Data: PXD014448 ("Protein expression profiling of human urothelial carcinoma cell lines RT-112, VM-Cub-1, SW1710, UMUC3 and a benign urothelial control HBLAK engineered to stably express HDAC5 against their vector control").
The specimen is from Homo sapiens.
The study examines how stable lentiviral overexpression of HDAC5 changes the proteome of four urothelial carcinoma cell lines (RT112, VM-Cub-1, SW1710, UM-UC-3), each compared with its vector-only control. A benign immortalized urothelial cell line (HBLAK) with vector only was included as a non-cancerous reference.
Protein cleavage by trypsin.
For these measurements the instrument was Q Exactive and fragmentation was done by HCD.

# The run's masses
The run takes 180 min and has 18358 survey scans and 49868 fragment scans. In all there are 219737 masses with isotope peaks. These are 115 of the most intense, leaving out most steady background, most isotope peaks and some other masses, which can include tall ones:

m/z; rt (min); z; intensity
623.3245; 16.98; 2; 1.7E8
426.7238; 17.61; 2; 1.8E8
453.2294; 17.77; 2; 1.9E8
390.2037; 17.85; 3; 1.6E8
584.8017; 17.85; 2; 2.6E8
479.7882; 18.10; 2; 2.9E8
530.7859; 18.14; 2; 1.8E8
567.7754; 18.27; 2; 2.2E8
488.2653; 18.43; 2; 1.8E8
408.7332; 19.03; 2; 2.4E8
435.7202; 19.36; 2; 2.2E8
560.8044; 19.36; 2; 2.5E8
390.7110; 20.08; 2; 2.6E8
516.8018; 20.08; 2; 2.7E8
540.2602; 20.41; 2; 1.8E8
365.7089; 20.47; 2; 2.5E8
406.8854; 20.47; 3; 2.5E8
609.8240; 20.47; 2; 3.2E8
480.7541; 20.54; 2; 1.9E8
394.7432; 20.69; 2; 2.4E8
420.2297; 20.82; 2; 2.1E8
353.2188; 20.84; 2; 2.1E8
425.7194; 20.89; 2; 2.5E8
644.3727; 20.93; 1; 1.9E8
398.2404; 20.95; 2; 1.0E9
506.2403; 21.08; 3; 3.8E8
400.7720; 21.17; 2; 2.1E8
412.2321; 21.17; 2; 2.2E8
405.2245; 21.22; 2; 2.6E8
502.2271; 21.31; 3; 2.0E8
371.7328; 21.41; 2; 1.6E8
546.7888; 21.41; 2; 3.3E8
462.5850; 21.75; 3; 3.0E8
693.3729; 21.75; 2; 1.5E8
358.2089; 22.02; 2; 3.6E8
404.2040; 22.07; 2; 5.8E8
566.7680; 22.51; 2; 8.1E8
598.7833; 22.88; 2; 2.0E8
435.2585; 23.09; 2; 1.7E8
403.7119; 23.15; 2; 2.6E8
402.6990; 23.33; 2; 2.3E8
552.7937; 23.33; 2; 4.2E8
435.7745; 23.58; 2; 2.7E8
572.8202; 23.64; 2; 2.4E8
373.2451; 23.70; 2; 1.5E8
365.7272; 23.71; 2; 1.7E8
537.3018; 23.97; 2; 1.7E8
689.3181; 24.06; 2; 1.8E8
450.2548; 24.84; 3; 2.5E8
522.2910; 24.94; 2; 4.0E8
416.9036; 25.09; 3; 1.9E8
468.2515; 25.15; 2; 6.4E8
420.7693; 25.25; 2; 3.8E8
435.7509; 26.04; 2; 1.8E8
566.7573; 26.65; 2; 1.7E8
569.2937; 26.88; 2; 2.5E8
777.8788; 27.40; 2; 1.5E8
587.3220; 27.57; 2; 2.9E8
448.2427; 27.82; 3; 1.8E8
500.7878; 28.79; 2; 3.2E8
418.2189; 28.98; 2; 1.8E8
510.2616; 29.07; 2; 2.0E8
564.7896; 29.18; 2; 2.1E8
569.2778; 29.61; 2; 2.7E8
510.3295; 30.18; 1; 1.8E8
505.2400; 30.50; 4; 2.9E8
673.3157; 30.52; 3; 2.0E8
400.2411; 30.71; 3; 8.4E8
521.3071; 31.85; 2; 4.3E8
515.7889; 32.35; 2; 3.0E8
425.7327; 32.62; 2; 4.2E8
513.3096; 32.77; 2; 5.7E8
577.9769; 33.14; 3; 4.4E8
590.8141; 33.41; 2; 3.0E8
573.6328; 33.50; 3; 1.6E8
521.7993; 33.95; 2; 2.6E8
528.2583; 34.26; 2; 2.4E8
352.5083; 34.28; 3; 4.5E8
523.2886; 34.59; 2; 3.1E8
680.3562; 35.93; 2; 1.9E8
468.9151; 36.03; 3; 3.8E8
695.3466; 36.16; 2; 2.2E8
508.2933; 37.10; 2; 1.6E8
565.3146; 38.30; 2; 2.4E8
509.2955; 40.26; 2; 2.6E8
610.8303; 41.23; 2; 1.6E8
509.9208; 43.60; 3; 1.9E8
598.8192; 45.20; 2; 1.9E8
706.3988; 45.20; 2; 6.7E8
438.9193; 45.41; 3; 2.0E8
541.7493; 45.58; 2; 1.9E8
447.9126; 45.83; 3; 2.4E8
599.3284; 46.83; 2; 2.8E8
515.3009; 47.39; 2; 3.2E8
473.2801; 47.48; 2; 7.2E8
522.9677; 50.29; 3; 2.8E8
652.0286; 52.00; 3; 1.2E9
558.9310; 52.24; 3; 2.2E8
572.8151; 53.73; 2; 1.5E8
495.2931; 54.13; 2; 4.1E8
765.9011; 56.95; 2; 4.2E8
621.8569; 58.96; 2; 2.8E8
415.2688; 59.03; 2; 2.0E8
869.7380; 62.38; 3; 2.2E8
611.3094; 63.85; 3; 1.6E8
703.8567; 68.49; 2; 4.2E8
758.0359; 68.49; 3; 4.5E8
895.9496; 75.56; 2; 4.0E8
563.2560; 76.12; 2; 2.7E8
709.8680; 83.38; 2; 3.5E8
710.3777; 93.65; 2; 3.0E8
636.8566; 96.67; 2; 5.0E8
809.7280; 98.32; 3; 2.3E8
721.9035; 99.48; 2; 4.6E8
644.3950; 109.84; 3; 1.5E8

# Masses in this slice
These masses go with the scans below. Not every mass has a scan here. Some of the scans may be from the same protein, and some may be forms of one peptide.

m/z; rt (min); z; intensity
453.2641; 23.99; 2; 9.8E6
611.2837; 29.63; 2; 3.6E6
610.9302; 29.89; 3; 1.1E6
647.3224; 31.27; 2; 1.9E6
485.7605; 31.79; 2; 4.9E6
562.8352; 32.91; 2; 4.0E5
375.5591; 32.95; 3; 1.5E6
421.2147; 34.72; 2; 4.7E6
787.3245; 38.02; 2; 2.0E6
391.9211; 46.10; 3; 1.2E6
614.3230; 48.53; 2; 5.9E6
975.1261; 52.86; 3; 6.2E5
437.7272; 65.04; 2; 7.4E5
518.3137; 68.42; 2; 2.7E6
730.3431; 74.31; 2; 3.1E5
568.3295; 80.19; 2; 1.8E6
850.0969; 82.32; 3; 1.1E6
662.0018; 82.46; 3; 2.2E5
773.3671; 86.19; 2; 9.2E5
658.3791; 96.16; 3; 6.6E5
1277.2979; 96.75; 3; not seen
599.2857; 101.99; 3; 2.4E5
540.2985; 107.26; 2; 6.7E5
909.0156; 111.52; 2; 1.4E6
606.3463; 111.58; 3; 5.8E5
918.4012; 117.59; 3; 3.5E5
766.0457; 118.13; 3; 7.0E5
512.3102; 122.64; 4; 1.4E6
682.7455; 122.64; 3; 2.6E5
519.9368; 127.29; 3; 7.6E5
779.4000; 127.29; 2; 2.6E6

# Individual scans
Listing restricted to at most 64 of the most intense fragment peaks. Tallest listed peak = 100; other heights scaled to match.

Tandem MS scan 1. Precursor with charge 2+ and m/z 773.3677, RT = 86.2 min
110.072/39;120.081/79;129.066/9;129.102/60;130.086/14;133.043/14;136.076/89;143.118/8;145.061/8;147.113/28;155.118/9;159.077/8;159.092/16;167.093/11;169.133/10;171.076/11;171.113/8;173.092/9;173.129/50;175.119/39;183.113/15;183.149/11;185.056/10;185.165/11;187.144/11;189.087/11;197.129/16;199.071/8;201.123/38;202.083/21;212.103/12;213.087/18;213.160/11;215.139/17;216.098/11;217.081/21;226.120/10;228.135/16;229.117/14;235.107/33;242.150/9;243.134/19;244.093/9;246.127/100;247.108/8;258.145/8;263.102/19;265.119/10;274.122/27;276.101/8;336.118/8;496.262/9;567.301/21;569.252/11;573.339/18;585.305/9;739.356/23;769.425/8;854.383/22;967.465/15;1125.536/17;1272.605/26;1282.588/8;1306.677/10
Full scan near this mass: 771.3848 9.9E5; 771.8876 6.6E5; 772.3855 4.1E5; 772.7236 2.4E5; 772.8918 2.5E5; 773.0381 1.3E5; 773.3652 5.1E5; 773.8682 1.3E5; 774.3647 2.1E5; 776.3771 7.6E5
Hits:
#1 C[Carbamidomethyl]IFSAIDAVYC[Carbamidomethyl]AR 99%
From: THO complex subunit 2 (THOC2, Q8NI27)
Peak assignments: a2 246.127, imm. Y 136.076, imm. F 120.081, y1 175.119, b2 274.122, y11 1272.605, y6 739.356, y7 854.383, y10 1125.536, y8 967.465, a1 133.043, y4 569.252

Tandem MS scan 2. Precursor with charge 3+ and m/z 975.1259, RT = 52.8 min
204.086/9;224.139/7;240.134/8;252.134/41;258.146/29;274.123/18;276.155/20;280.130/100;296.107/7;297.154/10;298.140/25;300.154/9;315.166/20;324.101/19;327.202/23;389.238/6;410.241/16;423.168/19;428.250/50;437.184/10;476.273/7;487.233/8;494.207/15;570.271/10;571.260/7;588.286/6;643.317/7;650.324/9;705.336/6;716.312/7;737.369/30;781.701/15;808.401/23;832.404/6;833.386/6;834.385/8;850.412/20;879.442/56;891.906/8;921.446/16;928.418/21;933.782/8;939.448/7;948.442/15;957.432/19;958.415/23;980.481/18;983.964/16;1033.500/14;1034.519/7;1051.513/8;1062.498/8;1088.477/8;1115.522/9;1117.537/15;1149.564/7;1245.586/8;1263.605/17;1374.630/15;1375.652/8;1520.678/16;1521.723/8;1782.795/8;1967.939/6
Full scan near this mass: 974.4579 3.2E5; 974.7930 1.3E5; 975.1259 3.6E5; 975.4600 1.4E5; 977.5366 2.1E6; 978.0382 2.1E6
Hits:
#1 [Acetyl]-EKLC[Carbamidomethyl]YVALDFEQEMAM[Oxidation]VASSSSLEK 15%
#2 [Acetyl]-EKLC[Carbamidomethyl]YVALDFEQEM[Oxidation]AMVASSSSLEK 10%
From: POTE ankyrin domain family member J (POTEJ, P0CG39), if the peptide is right
Peak assignments (top candidate): y7 737.369, y2-18 258.146, y8 808.401, y2 276.155, b10-18 1263.605, b9-17 1117.537, b2 300.154, y6 650.324, b13^2+ 834.385, y4 476.273, y3 389.238

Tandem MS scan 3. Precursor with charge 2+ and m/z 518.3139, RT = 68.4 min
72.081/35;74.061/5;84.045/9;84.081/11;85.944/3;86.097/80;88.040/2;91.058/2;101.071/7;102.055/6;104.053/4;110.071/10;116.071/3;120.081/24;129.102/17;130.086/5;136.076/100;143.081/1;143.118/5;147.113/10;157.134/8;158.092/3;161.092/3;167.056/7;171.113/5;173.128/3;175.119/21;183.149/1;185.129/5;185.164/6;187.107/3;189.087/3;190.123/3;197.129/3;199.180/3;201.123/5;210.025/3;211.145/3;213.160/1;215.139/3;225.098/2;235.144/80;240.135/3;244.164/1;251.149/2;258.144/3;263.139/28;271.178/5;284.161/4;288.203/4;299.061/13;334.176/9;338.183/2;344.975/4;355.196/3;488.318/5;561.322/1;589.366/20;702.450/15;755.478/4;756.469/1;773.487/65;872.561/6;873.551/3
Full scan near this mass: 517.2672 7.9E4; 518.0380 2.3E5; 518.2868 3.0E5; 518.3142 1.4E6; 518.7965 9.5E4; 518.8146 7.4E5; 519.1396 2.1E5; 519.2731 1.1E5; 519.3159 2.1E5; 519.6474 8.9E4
Hits:
#1 YVALTSLLR 99%
From: AP-1 complex subunit gamma-like 2 (AP1G2, O75843)
Peak assignments: imm. Y 136.076, a2 235.144, imm. L/I 86.097, y7 773.487, imm. V 72.081, b2 263.139, y1 175.119, y5 589.366, y6 702.450, b3 334.176, int(AL-28) 157.134, y8 872.561, y4 488.318, y2-17 271.178, int(VA-28) 143.118, int(SL) 201.123, int(AL) 185.129, imm. T 74.061, int(VA) 171.113, y2 288.203, y7-18 755.478, y1-17 158.092, int(LT) 215.139, int(LT-18) 197.129, int(TS) 189.087, int(TS-28) 161.092, int(SL-28) 173.128

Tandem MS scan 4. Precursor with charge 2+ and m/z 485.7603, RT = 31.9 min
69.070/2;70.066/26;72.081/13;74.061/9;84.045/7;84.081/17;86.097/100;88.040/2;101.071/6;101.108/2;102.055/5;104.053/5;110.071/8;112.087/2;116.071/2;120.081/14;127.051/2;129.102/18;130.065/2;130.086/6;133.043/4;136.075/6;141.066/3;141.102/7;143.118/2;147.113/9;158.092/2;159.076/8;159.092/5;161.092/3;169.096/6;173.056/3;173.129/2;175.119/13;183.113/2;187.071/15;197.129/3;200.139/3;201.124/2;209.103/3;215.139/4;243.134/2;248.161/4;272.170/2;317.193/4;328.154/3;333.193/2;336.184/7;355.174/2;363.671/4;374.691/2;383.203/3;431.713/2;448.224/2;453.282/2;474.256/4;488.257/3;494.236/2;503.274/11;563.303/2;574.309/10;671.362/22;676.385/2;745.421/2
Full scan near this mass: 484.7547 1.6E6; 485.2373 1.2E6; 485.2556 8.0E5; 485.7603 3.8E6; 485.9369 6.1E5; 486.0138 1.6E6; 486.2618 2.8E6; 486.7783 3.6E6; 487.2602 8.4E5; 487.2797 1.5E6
Hits:
#1 GELPAWAAR 99%
From: Prominin-2 (PROM2, Q8N271)
Peak assignments: imm. L/I 86.097, imm. P 70.066, y6 671.362, b2 187.071, y1 175.119, y4 503.274, y5 574.309, a2 159.076, imm. E-18 84.045, int(PA-28) 141.102, y6^2+ 336.184, int(PA) 169.096, imm. E 102.055, imm. W 159.092, int(EL-28) 215.139, y3 317.193, y1-17 158.092, int(PAW) 355.174, int(EL) 243.134, imm. R-17 112.087

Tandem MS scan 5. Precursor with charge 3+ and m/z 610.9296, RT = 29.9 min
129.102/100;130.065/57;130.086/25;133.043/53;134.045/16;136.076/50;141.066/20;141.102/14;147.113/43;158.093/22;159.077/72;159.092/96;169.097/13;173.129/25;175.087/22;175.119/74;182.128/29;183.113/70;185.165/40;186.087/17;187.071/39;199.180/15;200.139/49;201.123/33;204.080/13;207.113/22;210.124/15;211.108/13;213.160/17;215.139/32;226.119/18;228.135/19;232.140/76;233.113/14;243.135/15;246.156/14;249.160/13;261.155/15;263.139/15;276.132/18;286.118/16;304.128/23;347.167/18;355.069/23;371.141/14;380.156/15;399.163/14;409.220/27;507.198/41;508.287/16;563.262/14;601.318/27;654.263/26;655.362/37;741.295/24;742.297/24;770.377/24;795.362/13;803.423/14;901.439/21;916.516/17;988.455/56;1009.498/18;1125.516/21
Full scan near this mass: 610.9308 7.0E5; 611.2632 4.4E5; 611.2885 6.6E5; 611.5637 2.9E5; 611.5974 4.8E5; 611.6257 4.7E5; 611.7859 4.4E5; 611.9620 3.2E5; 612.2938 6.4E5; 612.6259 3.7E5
Hits:
#1 QVC[Carbamidomethyl]ASC[Carbamidomethyl]HSMDFVAYR 99%
From: Cytochrome c1, heme protein, mitochondrial (CYC1, P08574)
Peak assignments: y1 175.119, y8 988.455, imm. C(cam) 133.043, imm. Y 136.076, a2 200.139, y5 655.362, y3 409.220, y6 770.377, y1-17 158.093, y9 1125.516, b2 228.135, y4 508.287, imm. C(cam) isotope 134.045, b2-18 210.124, y9^2+ 563.262, b3-17 371.141, b2-17 211.108

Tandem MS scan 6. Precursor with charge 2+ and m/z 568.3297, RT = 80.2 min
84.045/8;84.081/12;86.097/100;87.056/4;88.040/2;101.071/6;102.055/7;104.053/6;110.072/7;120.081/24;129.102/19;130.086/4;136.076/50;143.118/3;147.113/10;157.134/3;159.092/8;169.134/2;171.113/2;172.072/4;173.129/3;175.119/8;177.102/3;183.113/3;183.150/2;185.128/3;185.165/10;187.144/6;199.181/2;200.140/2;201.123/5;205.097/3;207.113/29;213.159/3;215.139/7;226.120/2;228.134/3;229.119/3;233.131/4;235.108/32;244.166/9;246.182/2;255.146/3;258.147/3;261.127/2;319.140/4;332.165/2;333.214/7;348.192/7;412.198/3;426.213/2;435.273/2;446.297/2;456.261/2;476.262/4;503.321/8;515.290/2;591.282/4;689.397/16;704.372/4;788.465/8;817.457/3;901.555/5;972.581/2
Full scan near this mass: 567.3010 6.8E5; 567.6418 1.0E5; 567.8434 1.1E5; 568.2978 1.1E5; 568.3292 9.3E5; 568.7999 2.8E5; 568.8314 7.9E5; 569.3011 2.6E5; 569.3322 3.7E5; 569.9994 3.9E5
Hits:
#1 YALVWGLSVK 99%
From: Developmentally-regulated GTP-binding protein 1 (DRG1, Q9Y295)
Peak assignments: imm. L/I 86.097, imm. Y 136.076, b2 235.108, a2 207.113, y1-18 129.102, y6 689.397, imm. K-17 84.081, y1 147.113, int(LV-28) 185.165, y7 788.465, imm. W 159.092, y5 503.321, y3 333.214, b3 348.192, y8 901.555, int(LS) 201.123, y1-17 130.086, int(GL-28) 143.118, int(LV) 213.159, int(AL-28) 157.134, int(LS-28) 173.129, int(GLS) 258.147, int(AL) 185.128, int(LS-18) 183.113, int(GL) 171.113, y2 246.182, y9 972.581, int(LVWG) 456.261, y4 446.297

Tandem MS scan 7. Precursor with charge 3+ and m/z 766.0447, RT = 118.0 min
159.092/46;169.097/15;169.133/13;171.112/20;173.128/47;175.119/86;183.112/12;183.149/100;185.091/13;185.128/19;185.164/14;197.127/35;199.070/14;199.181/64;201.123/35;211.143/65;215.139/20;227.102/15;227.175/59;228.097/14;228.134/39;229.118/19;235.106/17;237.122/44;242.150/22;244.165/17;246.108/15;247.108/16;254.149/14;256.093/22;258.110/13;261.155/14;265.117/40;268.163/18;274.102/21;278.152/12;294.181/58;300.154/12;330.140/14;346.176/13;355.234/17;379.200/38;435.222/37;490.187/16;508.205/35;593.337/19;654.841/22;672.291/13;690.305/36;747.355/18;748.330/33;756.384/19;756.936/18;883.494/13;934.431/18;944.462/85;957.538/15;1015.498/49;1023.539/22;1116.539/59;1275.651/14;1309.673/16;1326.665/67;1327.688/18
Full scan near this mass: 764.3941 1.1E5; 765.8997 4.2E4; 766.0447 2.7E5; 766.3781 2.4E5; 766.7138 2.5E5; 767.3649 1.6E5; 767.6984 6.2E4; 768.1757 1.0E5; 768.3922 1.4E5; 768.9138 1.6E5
Hits:
#1 DGTYAVTYVPLTAGMYTLTMK 99%
From: Filamin-B (FLNB, O75369)
Peak assignments: y8 944.462, y12 1326.665, y10 1116.539, y9 1015.498, y3 379.200, y7-18^2+ 435.222, b7-18 690.305, b5 508.205, y12-18^2+ 654.841, b3-18 256.093, b3 274.102, y6 756.384, y5 593.337, y12-17 1309.673, b5-18 490.187, a3 246.108, int(LTM) 346.176, y2 278.152

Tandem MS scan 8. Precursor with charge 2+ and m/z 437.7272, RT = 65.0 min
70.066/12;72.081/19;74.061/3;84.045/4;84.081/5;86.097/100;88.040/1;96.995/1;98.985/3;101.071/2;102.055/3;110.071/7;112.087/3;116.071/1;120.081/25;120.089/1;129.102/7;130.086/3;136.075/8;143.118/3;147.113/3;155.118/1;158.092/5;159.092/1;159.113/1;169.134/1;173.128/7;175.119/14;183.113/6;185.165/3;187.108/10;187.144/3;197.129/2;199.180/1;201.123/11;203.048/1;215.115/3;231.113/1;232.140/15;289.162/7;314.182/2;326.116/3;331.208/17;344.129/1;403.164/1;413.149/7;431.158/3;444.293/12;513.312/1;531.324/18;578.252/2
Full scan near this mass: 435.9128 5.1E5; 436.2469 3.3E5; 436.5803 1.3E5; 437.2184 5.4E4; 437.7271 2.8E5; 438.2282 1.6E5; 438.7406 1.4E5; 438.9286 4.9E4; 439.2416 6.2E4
Hits:
#1 C[Pyro-carbamidomethyl]SLSLVGR 70%
From: Four and a half LIM domains protein 2 (FHL2, Q14192), if the peptide is right
Peak assignments: imm. L/I 86.097, imm. V 72.081, y5 531.324, y3 331.208, y2 232.140, y1 175.119, y4 444.293, int(SL) 201.123, int(SL-28) 173.128, b4-18 413.149, int(SL-18) 183.113, y1-17 158.092, imm. R-17 112.087, y2-17 215.115, b3-18 326.116, b4 431.158, y3-17 314.182, b3 344.129, a4 403.164, a2 203.048, y5-18 513.312

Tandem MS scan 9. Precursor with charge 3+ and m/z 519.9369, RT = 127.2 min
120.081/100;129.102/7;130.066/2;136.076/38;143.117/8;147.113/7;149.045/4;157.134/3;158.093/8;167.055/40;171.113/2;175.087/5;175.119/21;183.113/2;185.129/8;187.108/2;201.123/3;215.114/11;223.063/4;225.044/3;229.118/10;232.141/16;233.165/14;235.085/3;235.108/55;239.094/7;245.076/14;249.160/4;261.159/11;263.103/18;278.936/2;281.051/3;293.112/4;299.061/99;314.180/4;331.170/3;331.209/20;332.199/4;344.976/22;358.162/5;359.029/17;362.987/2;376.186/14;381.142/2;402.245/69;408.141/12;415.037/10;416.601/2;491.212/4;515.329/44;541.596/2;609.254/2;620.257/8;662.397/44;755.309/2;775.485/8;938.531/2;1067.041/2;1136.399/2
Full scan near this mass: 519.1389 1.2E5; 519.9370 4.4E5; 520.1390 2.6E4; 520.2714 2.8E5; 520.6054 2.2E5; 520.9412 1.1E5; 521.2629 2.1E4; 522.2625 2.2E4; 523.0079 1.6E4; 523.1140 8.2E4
Hits:
#1 DFLDEYIFLAVGR 99%
From: ATP-dependent RNA helicase DDX3X (DDX3X, O00571) (or a close relative)
Peak assignments: imm. F 120.081, y4 402.245, a2 235.108, y6 662.397, y5 515.329, imm. Y 136.076, y1 175.119, y3 331.209, b2 263.103, y2 232.141, int(FL-28) 233.165, int(DE) 245.076, b3 376.186, int(DEY) 408.141, int(FL) 261.159, y2-17 215.114, int(LD) 229.118, int(LA) 185.129, b5 620.257, y1-17 158.093, y7 775.485, int(AV-28) 143.117, int(LDE) 358.162, y3-17 314.180, int(FLA) 332.199, b4 491.212, int(EY) 293.112, int(LD-28) 201.123, int(LA-28) 157.134, int(AV) 171.113

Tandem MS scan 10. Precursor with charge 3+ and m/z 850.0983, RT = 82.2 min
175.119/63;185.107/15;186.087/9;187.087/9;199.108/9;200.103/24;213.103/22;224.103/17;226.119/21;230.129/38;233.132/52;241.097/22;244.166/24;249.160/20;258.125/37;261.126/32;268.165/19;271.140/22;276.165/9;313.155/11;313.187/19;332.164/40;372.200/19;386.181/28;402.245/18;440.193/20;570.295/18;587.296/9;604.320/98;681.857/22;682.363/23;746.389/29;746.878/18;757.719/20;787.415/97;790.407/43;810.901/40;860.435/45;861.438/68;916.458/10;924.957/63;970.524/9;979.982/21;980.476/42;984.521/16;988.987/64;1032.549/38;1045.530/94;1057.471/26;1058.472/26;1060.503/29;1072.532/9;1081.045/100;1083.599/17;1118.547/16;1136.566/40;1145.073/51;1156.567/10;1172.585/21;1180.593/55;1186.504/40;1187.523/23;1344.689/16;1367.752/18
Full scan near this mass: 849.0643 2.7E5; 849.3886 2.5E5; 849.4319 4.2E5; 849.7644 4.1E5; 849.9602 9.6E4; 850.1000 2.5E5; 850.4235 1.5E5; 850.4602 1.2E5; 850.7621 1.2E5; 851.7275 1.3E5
Hits:
#1 WAQALQEVEESSRPYLQEVQR via the M+2 peak 99%
From: Prominin-2 (PROM2, Q8N271)
Peak assignments: y18^2+ 1081.045, y17^2+ 1045.530, y16^2+ 988.987, y15^2+ 924.957, y1 175.119, y20^2+ 1180.593, y19^2+ 1145.073, y14^2+ 860.435, y16-17^2+ 980.476, y13^2+ 810.901, y19-17^2+ 1136.566, a2 230.129, y8 1032.549, b2 258.125, b3 386.181, int(AQ) 200.103, y11^2+ isotope 682.363, int(AQA) 271.140, y11^2+ 681.857, y16-18^2+ 979.982, b4-17 440.193, int(QAL) 313.187, y3 402.245, y11-18 1344.689, y18-17^2+ 1072.532

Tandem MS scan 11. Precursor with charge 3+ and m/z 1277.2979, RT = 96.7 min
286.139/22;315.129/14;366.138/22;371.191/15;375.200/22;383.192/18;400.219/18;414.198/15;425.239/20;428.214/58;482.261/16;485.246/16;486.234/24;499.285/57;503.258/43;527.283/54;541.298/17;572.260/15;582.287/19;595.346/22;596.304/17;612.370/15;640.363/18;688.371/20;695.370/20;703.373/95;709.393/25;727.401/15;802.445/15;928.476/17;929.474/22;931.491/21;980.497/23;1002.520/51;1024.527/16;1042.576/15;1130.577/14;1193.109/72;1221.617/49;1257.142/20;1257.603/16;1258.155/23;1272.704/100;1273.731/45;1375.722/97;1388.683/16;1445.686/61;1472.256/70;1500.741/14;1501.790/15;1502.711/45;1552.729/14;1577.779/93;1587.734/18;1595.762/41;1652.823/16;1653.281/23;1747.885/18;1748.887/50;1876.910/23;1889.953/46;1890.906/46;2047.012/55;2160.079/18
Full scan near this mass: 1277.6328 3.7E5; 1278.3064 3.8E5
Hits:
#1 VGEAGLLSVDC[Carbamidomethyl]SEAGPGALGLEAVSDSGTKAEVSIQNNK 99%
From: Filamin-B (FLNB, O75369)
Peak assignments: y13 1375.722, y6 703.373, y15 1577.779, y24^2+ 1193.109, a6 499.285, y20 2047.012, b6 527.283, y9 1002.520, y25^2+ 1221.617, y30^2+ 1502.711, y4 503.258, y32^2+ 1595.762, b8-18 709.393, y4-17 486.234, y18 1876.910, y3 375.200, b3 286.139, y8 931.491, y13^2+ 688.371, y26^2+ 1257.142, y17 1747.885, y21 2160.079, b7 640.363, y4-18 485.246, a7 612.370, b8 727.401, y7 802.445, b5 414.198, int(EAGL) 371.191, int(GEAG) 315.129

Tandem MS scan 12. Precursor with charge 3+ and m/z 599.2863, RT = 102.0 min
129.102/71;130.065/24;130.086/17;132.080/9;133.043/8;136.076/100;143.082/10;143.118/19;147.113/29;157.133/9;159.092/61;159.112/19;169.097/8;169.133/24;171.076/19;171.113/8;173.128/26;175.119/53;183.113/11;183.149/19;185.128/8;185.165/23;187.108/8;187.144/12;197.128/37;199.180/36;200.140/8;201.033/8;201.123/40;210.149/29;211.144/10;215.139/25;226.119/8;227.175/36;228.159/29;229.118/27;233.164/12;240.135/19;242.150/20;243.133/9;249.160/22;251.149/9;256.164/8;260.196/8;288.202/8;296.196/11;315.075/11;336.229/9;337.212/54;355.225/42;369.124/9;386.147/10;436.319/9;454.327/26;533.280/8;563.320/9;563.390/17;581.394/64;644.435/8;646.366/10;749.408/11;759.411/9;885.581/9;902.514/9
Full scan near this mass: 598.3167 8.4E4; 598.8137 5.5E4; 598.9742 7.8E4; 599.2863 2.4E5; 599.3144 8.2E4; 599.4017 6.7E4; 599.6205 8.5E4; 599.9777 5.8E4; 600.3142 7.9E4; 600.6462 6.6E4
Hits:
#1 STELDSNWNWFQLR 90%
From: ADP-ribosylation factor GTPase-activating protein 2 (ARFGAP2, Q8N6H7)
Peak assignments: imm. W 159.092, y1 175.119, b2-18 171.076, y5 749.408, y4 563.320, y2 288.202

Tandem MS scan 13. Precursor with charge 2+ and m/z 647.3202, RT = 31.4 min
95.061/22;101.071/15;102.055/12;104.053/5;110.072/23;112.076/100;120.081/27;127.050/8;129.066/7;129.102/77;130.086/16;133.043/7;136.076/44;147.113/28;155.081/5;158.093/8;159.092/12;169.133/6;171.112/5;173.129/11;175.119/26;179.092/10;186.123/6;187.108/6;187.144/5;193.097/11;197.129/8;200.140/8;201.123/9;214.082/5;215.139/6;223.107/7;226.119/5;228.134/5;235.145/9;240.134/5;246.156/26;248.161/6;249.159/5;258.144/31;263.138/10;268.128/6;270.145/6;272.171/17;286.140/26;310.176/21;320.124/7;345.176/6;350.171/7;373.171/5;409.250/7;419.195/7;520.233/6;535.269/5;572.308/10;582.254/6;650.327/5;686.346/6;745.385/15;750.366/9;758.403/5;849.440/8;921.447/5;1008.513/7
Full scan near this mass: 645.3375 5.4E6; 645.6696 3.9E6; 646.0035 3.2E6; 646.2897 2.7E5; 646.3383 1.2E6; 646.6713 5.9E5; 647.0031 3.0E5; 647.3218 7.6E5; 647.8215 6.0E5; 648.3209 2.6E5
Hits: no peptide assigned

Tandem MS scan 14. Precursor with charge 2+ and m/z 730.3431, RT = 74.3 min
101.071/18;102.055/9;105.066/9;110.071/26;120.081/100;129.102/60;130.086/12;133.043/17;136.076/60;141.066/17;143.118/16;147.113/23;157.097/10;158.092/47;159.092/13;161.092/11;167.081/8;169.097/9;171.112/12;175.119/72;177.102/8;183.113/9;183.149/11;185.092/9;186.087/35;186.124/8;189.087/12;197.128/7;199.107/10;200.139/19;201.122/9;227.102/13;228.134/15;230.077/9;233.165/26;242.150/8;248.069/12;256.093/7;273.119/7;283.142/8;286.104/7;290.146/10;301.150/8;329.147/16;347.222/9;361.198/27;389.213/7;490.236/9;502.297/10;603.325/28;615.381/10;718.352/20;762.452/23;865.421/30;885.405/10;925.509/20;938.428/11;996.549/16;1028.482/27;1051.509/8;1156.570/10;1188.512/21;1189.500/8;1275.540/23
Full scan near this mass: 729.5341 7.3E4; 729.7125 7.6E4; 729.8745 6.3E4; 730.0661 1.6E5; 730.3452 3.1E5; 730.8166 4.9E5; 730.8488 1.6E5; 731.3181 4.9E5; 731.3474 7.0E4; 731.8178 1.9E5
Hits:
#1 TSDC[Carbamidomethyl]AYFILVDR 90%
From: Sphingomyelin phosphodiesterase 4 (SMPD4, Q9NXE4)
Peak assignments: imm. F 120.081, y1 175.119, imm. Y 136.076, y1-17 158.092, y6 762.452, y7 925.509, imm. C(cam) 133.043, y8 996.549, b2 189.087, a2 161.092, y2 290.146, y9 1156.570, y5 615.381, y4 502.297, y2-17 273.119, y3 389.213, b3-18 286.104
Further peaks fit a co-eluting peptide: NASC[Carbamidomethyl]YFDIEWR (2+), giving b2 186.087, y2 361.198, y4 603.325, y5 718.352, y6 865.421, y7 1028.482, y8 1188.512, y9 1275.540

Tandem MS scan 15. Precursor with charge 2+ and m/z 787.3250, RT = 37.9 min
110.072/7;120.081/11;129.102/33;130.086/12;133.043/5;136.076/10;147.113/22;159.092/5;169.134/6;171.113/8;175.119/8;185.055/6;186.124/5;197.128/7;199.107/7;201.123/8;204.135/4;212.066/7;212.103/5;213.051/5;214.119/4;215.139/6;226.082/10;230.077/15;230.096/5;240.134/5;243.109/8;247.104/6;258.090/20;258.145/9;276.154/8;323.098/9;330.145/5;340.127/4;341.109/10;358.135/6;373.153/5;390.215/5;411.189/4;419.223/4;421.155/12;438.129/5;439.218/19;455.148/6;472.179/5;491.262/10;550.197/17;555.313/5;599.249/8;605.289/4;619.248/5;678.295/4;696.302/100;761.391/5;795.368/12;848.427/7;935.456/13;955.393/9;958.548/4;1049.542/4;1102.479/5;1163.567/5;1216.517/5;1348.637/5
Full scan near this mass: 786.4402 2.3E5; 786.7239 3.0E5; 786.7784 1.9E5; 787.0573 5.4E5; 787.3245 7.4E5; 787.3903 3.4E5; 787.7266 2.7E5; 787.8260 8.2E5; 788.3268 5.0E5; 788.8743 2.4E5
Hits:
#1 DNQNFC[Carbamidomethyl]VPC[Carbamidomethyl]YEK 99%
From: Four and a half LIM domains protein 2 (FHL2, Q14192)
Peak assignments: y5 696.302, y1-18 129.102, y1 147.113, int(PC[Carbamidomethyl]) 258.090, y3 439.218, int(PC[Carbamidomethyl]YE) 550.197, b2 230.077, int(PC[Carbamidomethyl]Y) 421.155, y1-17 130.086, y6 795.368, imm. F 120.081, b3-17 341.109, imm. Y 136.076, y7 955.393, y2-18 258.145, y2 276.154, int(NQ) 243.109, y4 599.249, b2-18 212.066, int(VP) 197.128, b4-17 455.148, b3 358.135, int(VP-28) 169.134, imm. C(cam) 133.043, b4 472.179, b2-17 213.051, y8 1102.479, y9 1216.517, b5 619.248, int(PC[Carbamidomethyl]-28) 230.096, a3 330.145, y5-18 678.295, b3-18 340.127

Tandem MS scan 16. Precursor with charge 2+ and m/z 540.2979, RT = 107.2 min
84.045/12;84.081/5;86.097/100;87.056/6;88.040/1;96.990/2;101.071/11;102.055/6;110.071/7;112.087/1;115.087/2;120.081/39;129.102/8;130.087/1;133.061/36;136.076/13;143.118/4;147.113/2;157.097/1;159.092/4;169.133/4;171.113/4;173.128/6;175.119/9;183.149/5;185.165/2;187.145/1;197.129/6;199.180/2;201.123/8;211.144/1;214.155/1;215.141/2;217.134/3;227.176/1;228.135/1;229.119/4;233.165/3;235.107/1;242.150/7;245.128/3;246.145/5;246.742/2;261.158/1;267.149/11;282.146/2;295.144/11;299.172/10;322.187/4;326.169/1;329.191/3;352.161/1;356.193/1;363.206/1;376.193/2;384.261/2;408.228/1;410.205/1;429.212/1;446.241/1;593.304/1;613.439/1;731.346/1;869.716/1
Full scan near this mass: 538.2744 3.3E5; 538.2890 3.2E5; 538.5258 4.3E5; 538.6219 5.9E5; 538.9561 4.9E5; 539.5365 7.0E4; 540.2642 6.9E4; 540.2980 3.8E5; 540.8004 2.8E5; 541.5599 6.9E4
Hits:
#1 QVAGHTRGPR via the M+1 peak 35%
From: Sphingomyelin phosphodiesterase 4 (SMPD4, Q9NXE4), if the peptide is right
Peak assignments: imm. Q-17 84.045, a1 101.071, b3 299.172, y1 175.119, imm. H 110.071, y3 329.191, b3-17 282.146, imm. R-17 112.087, b4 356.193, b2 228.135

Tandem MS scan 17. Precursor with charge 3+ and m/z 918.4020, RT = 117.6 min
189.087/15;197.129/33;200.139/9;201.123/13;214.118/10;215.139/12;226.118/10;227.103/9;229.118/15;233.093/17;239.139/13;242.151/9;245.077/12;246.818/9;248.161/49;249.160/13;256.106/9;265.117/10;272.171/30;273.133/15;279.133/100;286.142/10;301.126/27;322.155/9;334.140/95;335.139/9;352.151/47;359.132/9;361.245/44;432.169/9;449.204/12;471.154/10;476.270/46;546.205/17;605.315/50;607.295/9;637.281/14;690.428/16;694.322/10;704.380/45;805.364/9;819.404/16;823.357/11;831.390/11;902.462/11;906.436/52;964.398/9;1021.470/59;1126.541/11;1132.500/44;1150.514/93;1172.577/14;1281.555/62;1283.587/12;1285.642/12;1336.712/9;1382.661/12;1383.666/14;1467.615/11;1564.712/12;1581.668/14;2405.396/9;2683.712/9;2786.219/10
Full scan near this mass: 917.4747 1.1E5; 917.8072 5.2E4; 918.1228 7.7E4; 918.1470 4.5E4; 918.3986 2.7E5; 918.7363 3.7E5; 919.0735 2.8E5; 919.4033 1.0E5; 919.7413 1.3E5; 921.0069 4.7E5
Hits:
#1 STYLGDWYSVNWMEDSDVEDLTK 99%
From: Legumain (LGMN, Q99538)
Peak assignments: b3-18 334.140, y10 1150.514, y11 1281.555, y9 1021.470, y8 906.436, y5 605.315, y2 248.161, b3 352.151, y4 476.270, y6 704.380, y10-18 1132.500, y3 361.245, int(LT-18) 197.129, int(NW) 301.126, y7 819.404, int(NW-28) 273.133, b2 189.087, int(VE) 229.118, b6 637.281, y13 1581.668, int(VE-28) 201.123, int(YLGD) 449.204, int(LT) 215.139, int(ED) 245.077, y12 1467.615, b7 823.357, int(LGD) 286.142, int(TY) 265.117, int(VN) 214.118, int(NWM) 432.169, b7-18 805.364, int(GDW) 359.132

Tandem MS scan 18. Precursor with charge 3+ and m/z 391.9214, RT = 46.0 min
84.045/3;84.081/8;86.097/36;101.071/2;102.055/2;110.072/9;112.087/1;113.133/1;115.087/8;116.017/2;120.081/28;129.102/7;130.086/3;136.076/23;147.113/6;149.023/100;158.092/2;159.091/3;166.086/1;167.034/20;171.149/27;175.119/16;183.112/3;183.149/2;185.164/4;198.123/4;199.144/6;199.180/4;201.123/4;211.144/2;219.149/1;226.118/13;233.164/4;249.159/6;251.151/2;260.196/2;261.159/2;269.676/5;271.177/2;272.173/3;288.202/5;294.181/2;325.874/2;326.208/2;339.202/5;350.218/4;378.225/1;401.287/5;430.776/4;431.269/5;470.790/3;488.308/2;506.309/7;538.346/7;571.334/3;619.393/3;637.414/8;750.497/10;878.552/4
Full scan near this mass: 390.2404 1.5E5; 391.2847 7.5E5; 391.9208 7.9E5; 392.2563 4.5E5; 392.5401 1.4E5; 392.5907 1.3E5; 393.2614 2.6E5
Hits:
#1 VVPQLVHILR 99%
From: AP-1 complex subunit gamma-like 2 (AP1G2, O75843)
Peak assignments: imm. L/I 86.097, a2 171.149, y1 175.119, y6 750.497, imm. H 110.072, y5 637.414, y4 538.346, b2 199.144, y2 288.202, y7-17^2+ 431.269, y4^2+ 269.676, int(PQL) 339.202, y3 401.287, y7 878.552, int(LVH) 350.218, imm. Q-17 84.045, imm. Q 101.071, y2-17 271.177, y8^2+ 488.308, y1-17 158.092, y8^3+ isotope 326.208, y8^3+ 325.874, imm. R-17 112.087

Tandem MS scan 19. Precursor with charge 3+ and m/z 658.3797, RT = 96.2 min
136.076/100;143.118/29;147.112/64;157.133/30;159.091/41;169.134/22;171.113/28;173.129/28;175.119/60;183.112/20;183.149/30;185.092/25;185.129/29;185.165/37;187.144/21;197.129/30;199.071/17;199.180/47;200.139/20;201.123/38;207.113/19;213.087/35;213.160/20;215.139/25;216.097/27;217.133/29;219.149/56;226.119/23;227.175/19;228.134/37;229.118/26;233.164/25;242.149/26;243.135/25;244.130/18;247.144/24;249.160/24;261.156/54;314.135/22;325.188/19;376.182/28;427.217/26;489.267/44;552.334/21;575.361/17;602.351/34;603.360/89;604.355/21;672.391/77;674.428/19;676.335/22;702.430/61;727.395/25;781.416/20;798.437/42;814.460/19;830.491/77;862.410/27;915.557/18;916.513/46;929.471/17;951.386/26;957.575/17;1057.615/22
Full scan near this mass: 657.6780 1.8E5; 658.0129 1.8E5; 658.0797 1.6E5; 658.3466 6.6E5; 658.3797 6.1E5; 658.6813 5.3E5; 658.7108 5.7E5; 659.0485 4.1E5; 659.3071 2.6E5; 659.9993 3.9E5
Hits:
#1 RFLSVVQLNPFPSELVK 90%
From: Prominin-2 (PROM2, Q8N271)
Peak assignments: b5 603.360, y6 672.391, b7 830.491, y1 147.112, b6 702.430, y8 916.513, int(PSEL) 427.217, int(PSE) 314.135, b9 1057.615, int(LNP) 325.188

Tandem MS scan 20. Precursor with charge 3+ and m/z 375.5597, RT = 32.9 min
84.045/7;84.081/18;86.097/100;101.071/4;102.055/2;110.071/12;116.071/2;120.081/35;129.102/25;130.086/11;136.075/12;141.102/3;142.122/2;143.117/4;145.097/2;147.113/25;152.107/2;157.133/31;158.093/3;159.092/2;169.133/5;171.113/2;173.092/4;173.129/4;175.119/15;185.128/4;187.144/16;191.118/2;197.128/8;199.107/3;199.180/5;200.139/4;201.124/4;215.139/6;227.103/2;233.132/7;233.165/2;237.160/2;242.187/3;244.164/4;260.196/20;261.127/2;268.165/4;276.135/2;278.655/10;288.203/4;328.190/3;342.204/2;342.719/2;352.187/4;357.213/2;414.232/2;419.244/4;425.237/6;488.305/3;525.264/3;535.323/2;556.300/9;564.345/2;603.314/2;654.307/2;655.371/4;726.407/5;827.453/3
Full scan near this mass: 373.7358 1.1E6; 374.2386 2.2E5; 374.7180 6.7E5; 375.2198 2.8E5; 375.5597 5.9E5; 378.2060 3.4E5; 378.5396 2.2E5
Hits:
#1 AILTAVHMIR 99%
From: AP-1 complex subunit gamma-like 2 (AP1G2, O75843)
Peak assignments: imm. L/I 86.097, a2 157.133, int(LT-28) 187.144, y1 175.119, imm. H 110.071, y4^2+ 278.655, y4 556.300, int(LT-18) 197.128, int(LT) 215.139, y6 726.407, y2 288.203, b2 185.128, int(TA) 173.092, int(AV-28) 143.117, y3 419.244, y5 655.371, y7 827.453, y5^2+ 328.190, y1-17 158.093, int(AV) 171.113, int(TA-28) 145.097, y7^2+ 414.232

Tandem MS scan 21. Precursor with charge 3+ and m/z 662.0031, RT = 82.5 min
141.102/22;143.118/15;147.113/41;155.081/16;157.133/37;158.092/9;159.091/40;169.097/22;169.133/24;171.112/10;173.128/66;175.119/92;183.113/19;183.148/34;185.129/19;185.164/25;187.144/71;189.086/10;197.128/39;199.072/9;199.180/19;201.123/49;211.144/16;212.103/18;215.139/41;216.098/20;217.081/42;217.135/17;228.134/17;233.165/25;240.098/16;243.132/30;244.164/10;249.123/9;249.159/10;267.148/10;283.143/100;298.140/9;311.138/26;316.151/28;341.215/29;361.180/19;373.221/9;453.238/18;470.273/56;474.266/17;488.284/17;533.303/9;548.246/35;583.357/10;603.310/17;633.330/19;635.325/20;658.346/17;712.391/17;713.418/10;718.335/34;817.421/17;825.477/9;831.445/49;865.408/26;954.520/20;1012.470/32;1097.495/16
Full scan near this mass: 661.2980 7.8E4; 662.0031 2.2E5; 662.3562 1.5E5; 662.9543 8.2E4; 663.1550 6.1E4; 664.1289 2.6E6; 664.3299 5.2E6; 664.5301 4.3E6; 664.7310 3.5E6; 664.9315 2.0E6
Hits:
#1 [Carbamidomethyl]-IGLDFC[Carbamidomethyl]KYLVLDEADR 90%
From: ATP-dependent RNA helicase DDX3X (DDX3X, O00571) (or a close relative)
Peak assignments: y1 175.119, y6 718.335, b3 341.215, y3 361.180, b2 228.134, b5 603.310, y7 817.421, a1 143.118, b1 171.112, y1-17 158.092

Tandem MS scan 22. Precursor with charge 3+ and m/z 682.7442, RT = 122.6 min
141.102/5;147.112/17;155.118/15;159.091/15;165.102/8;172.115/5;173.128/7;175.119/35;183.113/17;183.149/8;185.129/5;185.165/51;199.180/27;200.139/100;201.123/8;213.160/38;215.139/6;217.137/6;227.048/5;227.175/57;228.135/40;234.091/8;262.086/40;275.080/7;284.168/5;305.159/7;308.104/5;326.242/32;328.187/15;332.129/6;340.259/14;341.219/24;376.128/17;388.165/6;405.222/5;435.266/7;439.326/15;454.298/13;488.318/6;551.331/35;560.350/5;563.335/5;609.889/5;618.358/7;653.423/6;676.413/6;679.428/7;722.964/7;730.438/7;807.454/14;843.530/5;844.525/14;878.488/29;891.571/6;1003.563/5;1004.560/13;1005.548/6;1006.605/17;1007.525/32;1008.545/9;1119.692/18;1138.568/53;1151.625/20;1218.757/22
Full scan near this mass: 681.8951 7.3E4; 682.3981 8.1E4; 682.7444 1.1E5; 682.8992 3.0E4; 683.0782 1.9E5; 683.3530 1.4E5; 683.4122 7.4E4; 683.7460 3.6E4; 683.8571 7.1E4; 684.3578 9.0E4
Hits:
#1 TC[Carbamidomethyl]NLILIVLDVLKPLGHK 99%
From: Developmentally-regulated GTP-binding protein 1 (DRG1, Q9Y295)
Peak assignments: b2 262.086, y5 551.331, int(LIV) 326.242, int(NLI) 341.219, y11 1218.757, y10 1119.692, b3 376.128, y9 1006.605, y1 147.112, int(ILIV) 439.326, int(VLD) 328.187, b15-18^2+ 844.525, int(LIL) 340.259, a2 234.091, y13^2+ 722.964, y6 679.428, int(C[Carbamidomethyl]NL) 388.165, y8 891.571, y2 284.168, y10^2+ 560.350, int(PLGH) 405.222, y11^2+ 609.889

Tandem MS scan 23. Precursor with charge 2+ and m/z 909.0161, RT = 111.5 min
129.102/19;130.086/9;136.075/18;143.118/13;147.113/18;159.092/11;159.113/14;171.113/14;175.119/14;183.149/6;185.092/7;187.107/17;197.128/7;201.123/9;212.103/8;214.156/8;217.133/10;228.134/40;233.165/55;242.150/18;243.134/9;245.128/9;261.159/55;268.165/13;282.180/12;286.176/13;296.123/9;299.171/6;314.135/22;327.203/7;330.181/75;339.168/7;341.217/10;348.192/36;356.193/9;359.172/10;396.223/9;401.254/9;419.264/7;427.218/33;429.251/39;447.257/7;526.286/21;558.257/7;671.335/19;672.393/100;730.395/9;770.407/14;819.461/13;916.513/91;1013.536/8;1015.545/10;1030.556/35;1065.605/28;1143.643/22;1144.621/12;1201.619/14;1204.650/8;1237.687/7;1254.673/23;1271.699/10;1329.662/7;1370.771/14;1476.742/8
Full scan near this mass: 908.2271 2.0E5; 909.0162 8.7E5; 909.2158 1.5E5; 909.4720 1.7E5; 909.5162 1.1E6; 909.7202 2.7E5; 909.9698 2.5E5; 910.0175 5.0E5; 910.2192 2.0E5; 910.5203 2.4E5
Against scan 19, this peptide measures about 156.10 Da lighter. Shared peaks include scan 19's y1, y6 and y8. Shifted by that mass: scan 19's b5 to 447.257 (b4 here).
Hits:
#1 FLSVVQLNPFPSELVK 99%
From: Prominin-2 (PROM2, Q8N271)
Peak assignments: y6 672.393, y8 916.513, b3-18 330.181, a2 233.165, b2 261.159, int(VQ) 228.134, b4-18 429.251, b3 348.192, y9 1030.556, int(PSEL) 427.218, y11-17 1254.673, y10 1143.643, int(PSE) 314.135, int(PSELV) 526.286, int(PFPSEL) 671.335, y1-18 129.102, int(QL) 242.150, y1 147.113, int(SV) 187.107, y12 1370.771, int(SV-28) 159.113, y7 819.461, int(SVV) 286.176, int(SVV-18) 268.165, int(NPF) 359.172, y11 1271.699, int(VQL) 341.217, int(PF-28) 217.133, int(PSE-18) 296.123, int(LS) 201.123, int(EL) 243.134, y1-17 130.086, int(PF) 245.128, int(QLN) 356.193, y9-17 1013.536, int(QL-28) 214.156, int(NP) 212.103, int(PS) 185.092, b4 447.257, int(VVQ) 327.203, int(PFPSE) 558.257, a4 419.264

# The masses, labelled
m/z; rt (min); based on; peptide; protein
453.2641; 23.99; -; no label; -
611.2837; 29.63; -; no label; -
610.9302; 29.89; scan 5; QVC[Carbamidomethyl]ASC[Carbamidomethyl]HSMDFVAYR; CYC1
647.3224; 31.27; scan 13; no label; -
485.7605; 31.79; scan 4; GELPAWAAR; PROM2
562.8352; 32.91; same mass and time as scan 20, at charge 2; AILTAVHMIR; AP1G2
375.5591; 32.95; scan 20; AILTAVHMIR; AP1G2
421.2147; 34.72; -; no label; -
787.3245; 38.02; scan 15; DNQNFC[Carbamidomethyl]VPC[Carbamidomethyl]YEK; FHL2
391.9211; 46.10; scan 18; VVPQLVHILR; AP1G2
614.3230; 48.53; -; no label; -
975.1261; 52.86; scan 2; [Acetyl]-EKLC[Carbamidomethyl]YVALDFEQEMAM[Oxidation]VASSSSLEK (only a guess); POTEJ, if the peptide is right
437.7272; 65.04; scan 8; C[Pyro-carbamidomethyl]SLSLVGR (uncertain); FHL2, if the peptide is right
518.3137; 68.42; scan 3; YVALTSLLR; AP1G2
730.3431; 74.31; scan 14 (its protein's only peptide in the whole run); TSDC[Carbamidomethyl]AYFILVDR; SMPD4 (rests on one peptide)
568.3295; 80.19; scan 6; YALVWGLSVK; DRG1
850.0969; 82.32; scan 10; WAQALQEVEESSRPYLQEVQR via the M+2 peak; PROM2
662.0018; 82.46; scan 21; [Carbamidomethyl]-IGLDFC[Carbamidomethyl]KYLVLDEADR; DDX3X (or a close relative)
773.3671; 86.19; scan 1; C[Carbamidomethyl]IFSAIDAVYC[Carbamidomethyl]AR; THOC2
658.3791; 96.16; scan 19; RFLSVVQLNPFPSELVK; PROM2
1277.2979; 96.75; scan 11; VGEAGLLSVDC[Carbamidomethyl]SEAGPGALGLEAVSDSGTKAEVSIQNNK; FLNB
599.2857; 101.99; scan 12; STELDSNWNWFQLR; ARFGAP2
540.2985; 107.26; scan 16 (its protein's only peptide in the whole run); QVAGHTRGPR via the M+1 peak (only a guess); SMPD4, if the peptide is right (rests on one peptide)
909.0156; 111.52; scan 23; FLSVVQLNPFPSELVK; PROM2
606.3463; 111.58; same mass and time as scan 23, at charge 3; FLSVVQLNPFPSELVK; PROM2
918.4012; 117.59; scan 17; STYLGDWYSVNWMEDSDVEDLTK; LGMN
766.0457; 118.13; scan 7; DGTYAVTYVPLTAGMYTLTMK; FLNB
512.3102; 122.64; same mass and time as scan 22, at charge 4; TC[Carbamidomethyl]NLILIVLDVLKPLGHK; DRG1
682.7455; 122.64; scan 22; TC[Carbamidomethyl]NLILIVLDVLKPLGHK; DRG1
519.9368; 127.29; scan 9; DFLDEYIFLAVGR; DDX3X (or a close relative)
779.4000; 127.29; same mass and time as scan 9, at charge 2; DFLDEYIFLAVGR; DDX3X (or a close relative)

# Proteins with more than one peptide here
- Scans 3, 18 and 20: 3 peptides of AP-1 complex subunit gamma-like 2 (AP1G2, O75843). These scans cover residues 158-167, 216-225 and 327-335 of its 785 residues.
- Scans 4, 10, 19 and 23: 4 peptides of Prominin-2 (PROM2, Q8N271). These scans cover residues 69-85, 400-420 and 713-721 of its 834 residues.
- Scans 6 and 22: 2 peptides of Developmentally-regulated GTP-binding protein 1 (DRG1, Q9Y295). These scans cover residues 141-158 and 335-344 of its 367 residues.
- Scans 7 and 11: 2 peptides of Filamin-B (FLNB, O75369). These scans cover residues 1148-1207 of its 2602 residues.
- Scans 9 and 21: 2 peptides of ATP-dependent RNA helicase DDX3X (DDX3X, O00571). These scans cover residues 336-351 and 395-407 of its 662 residues. Each could also come from a close relative.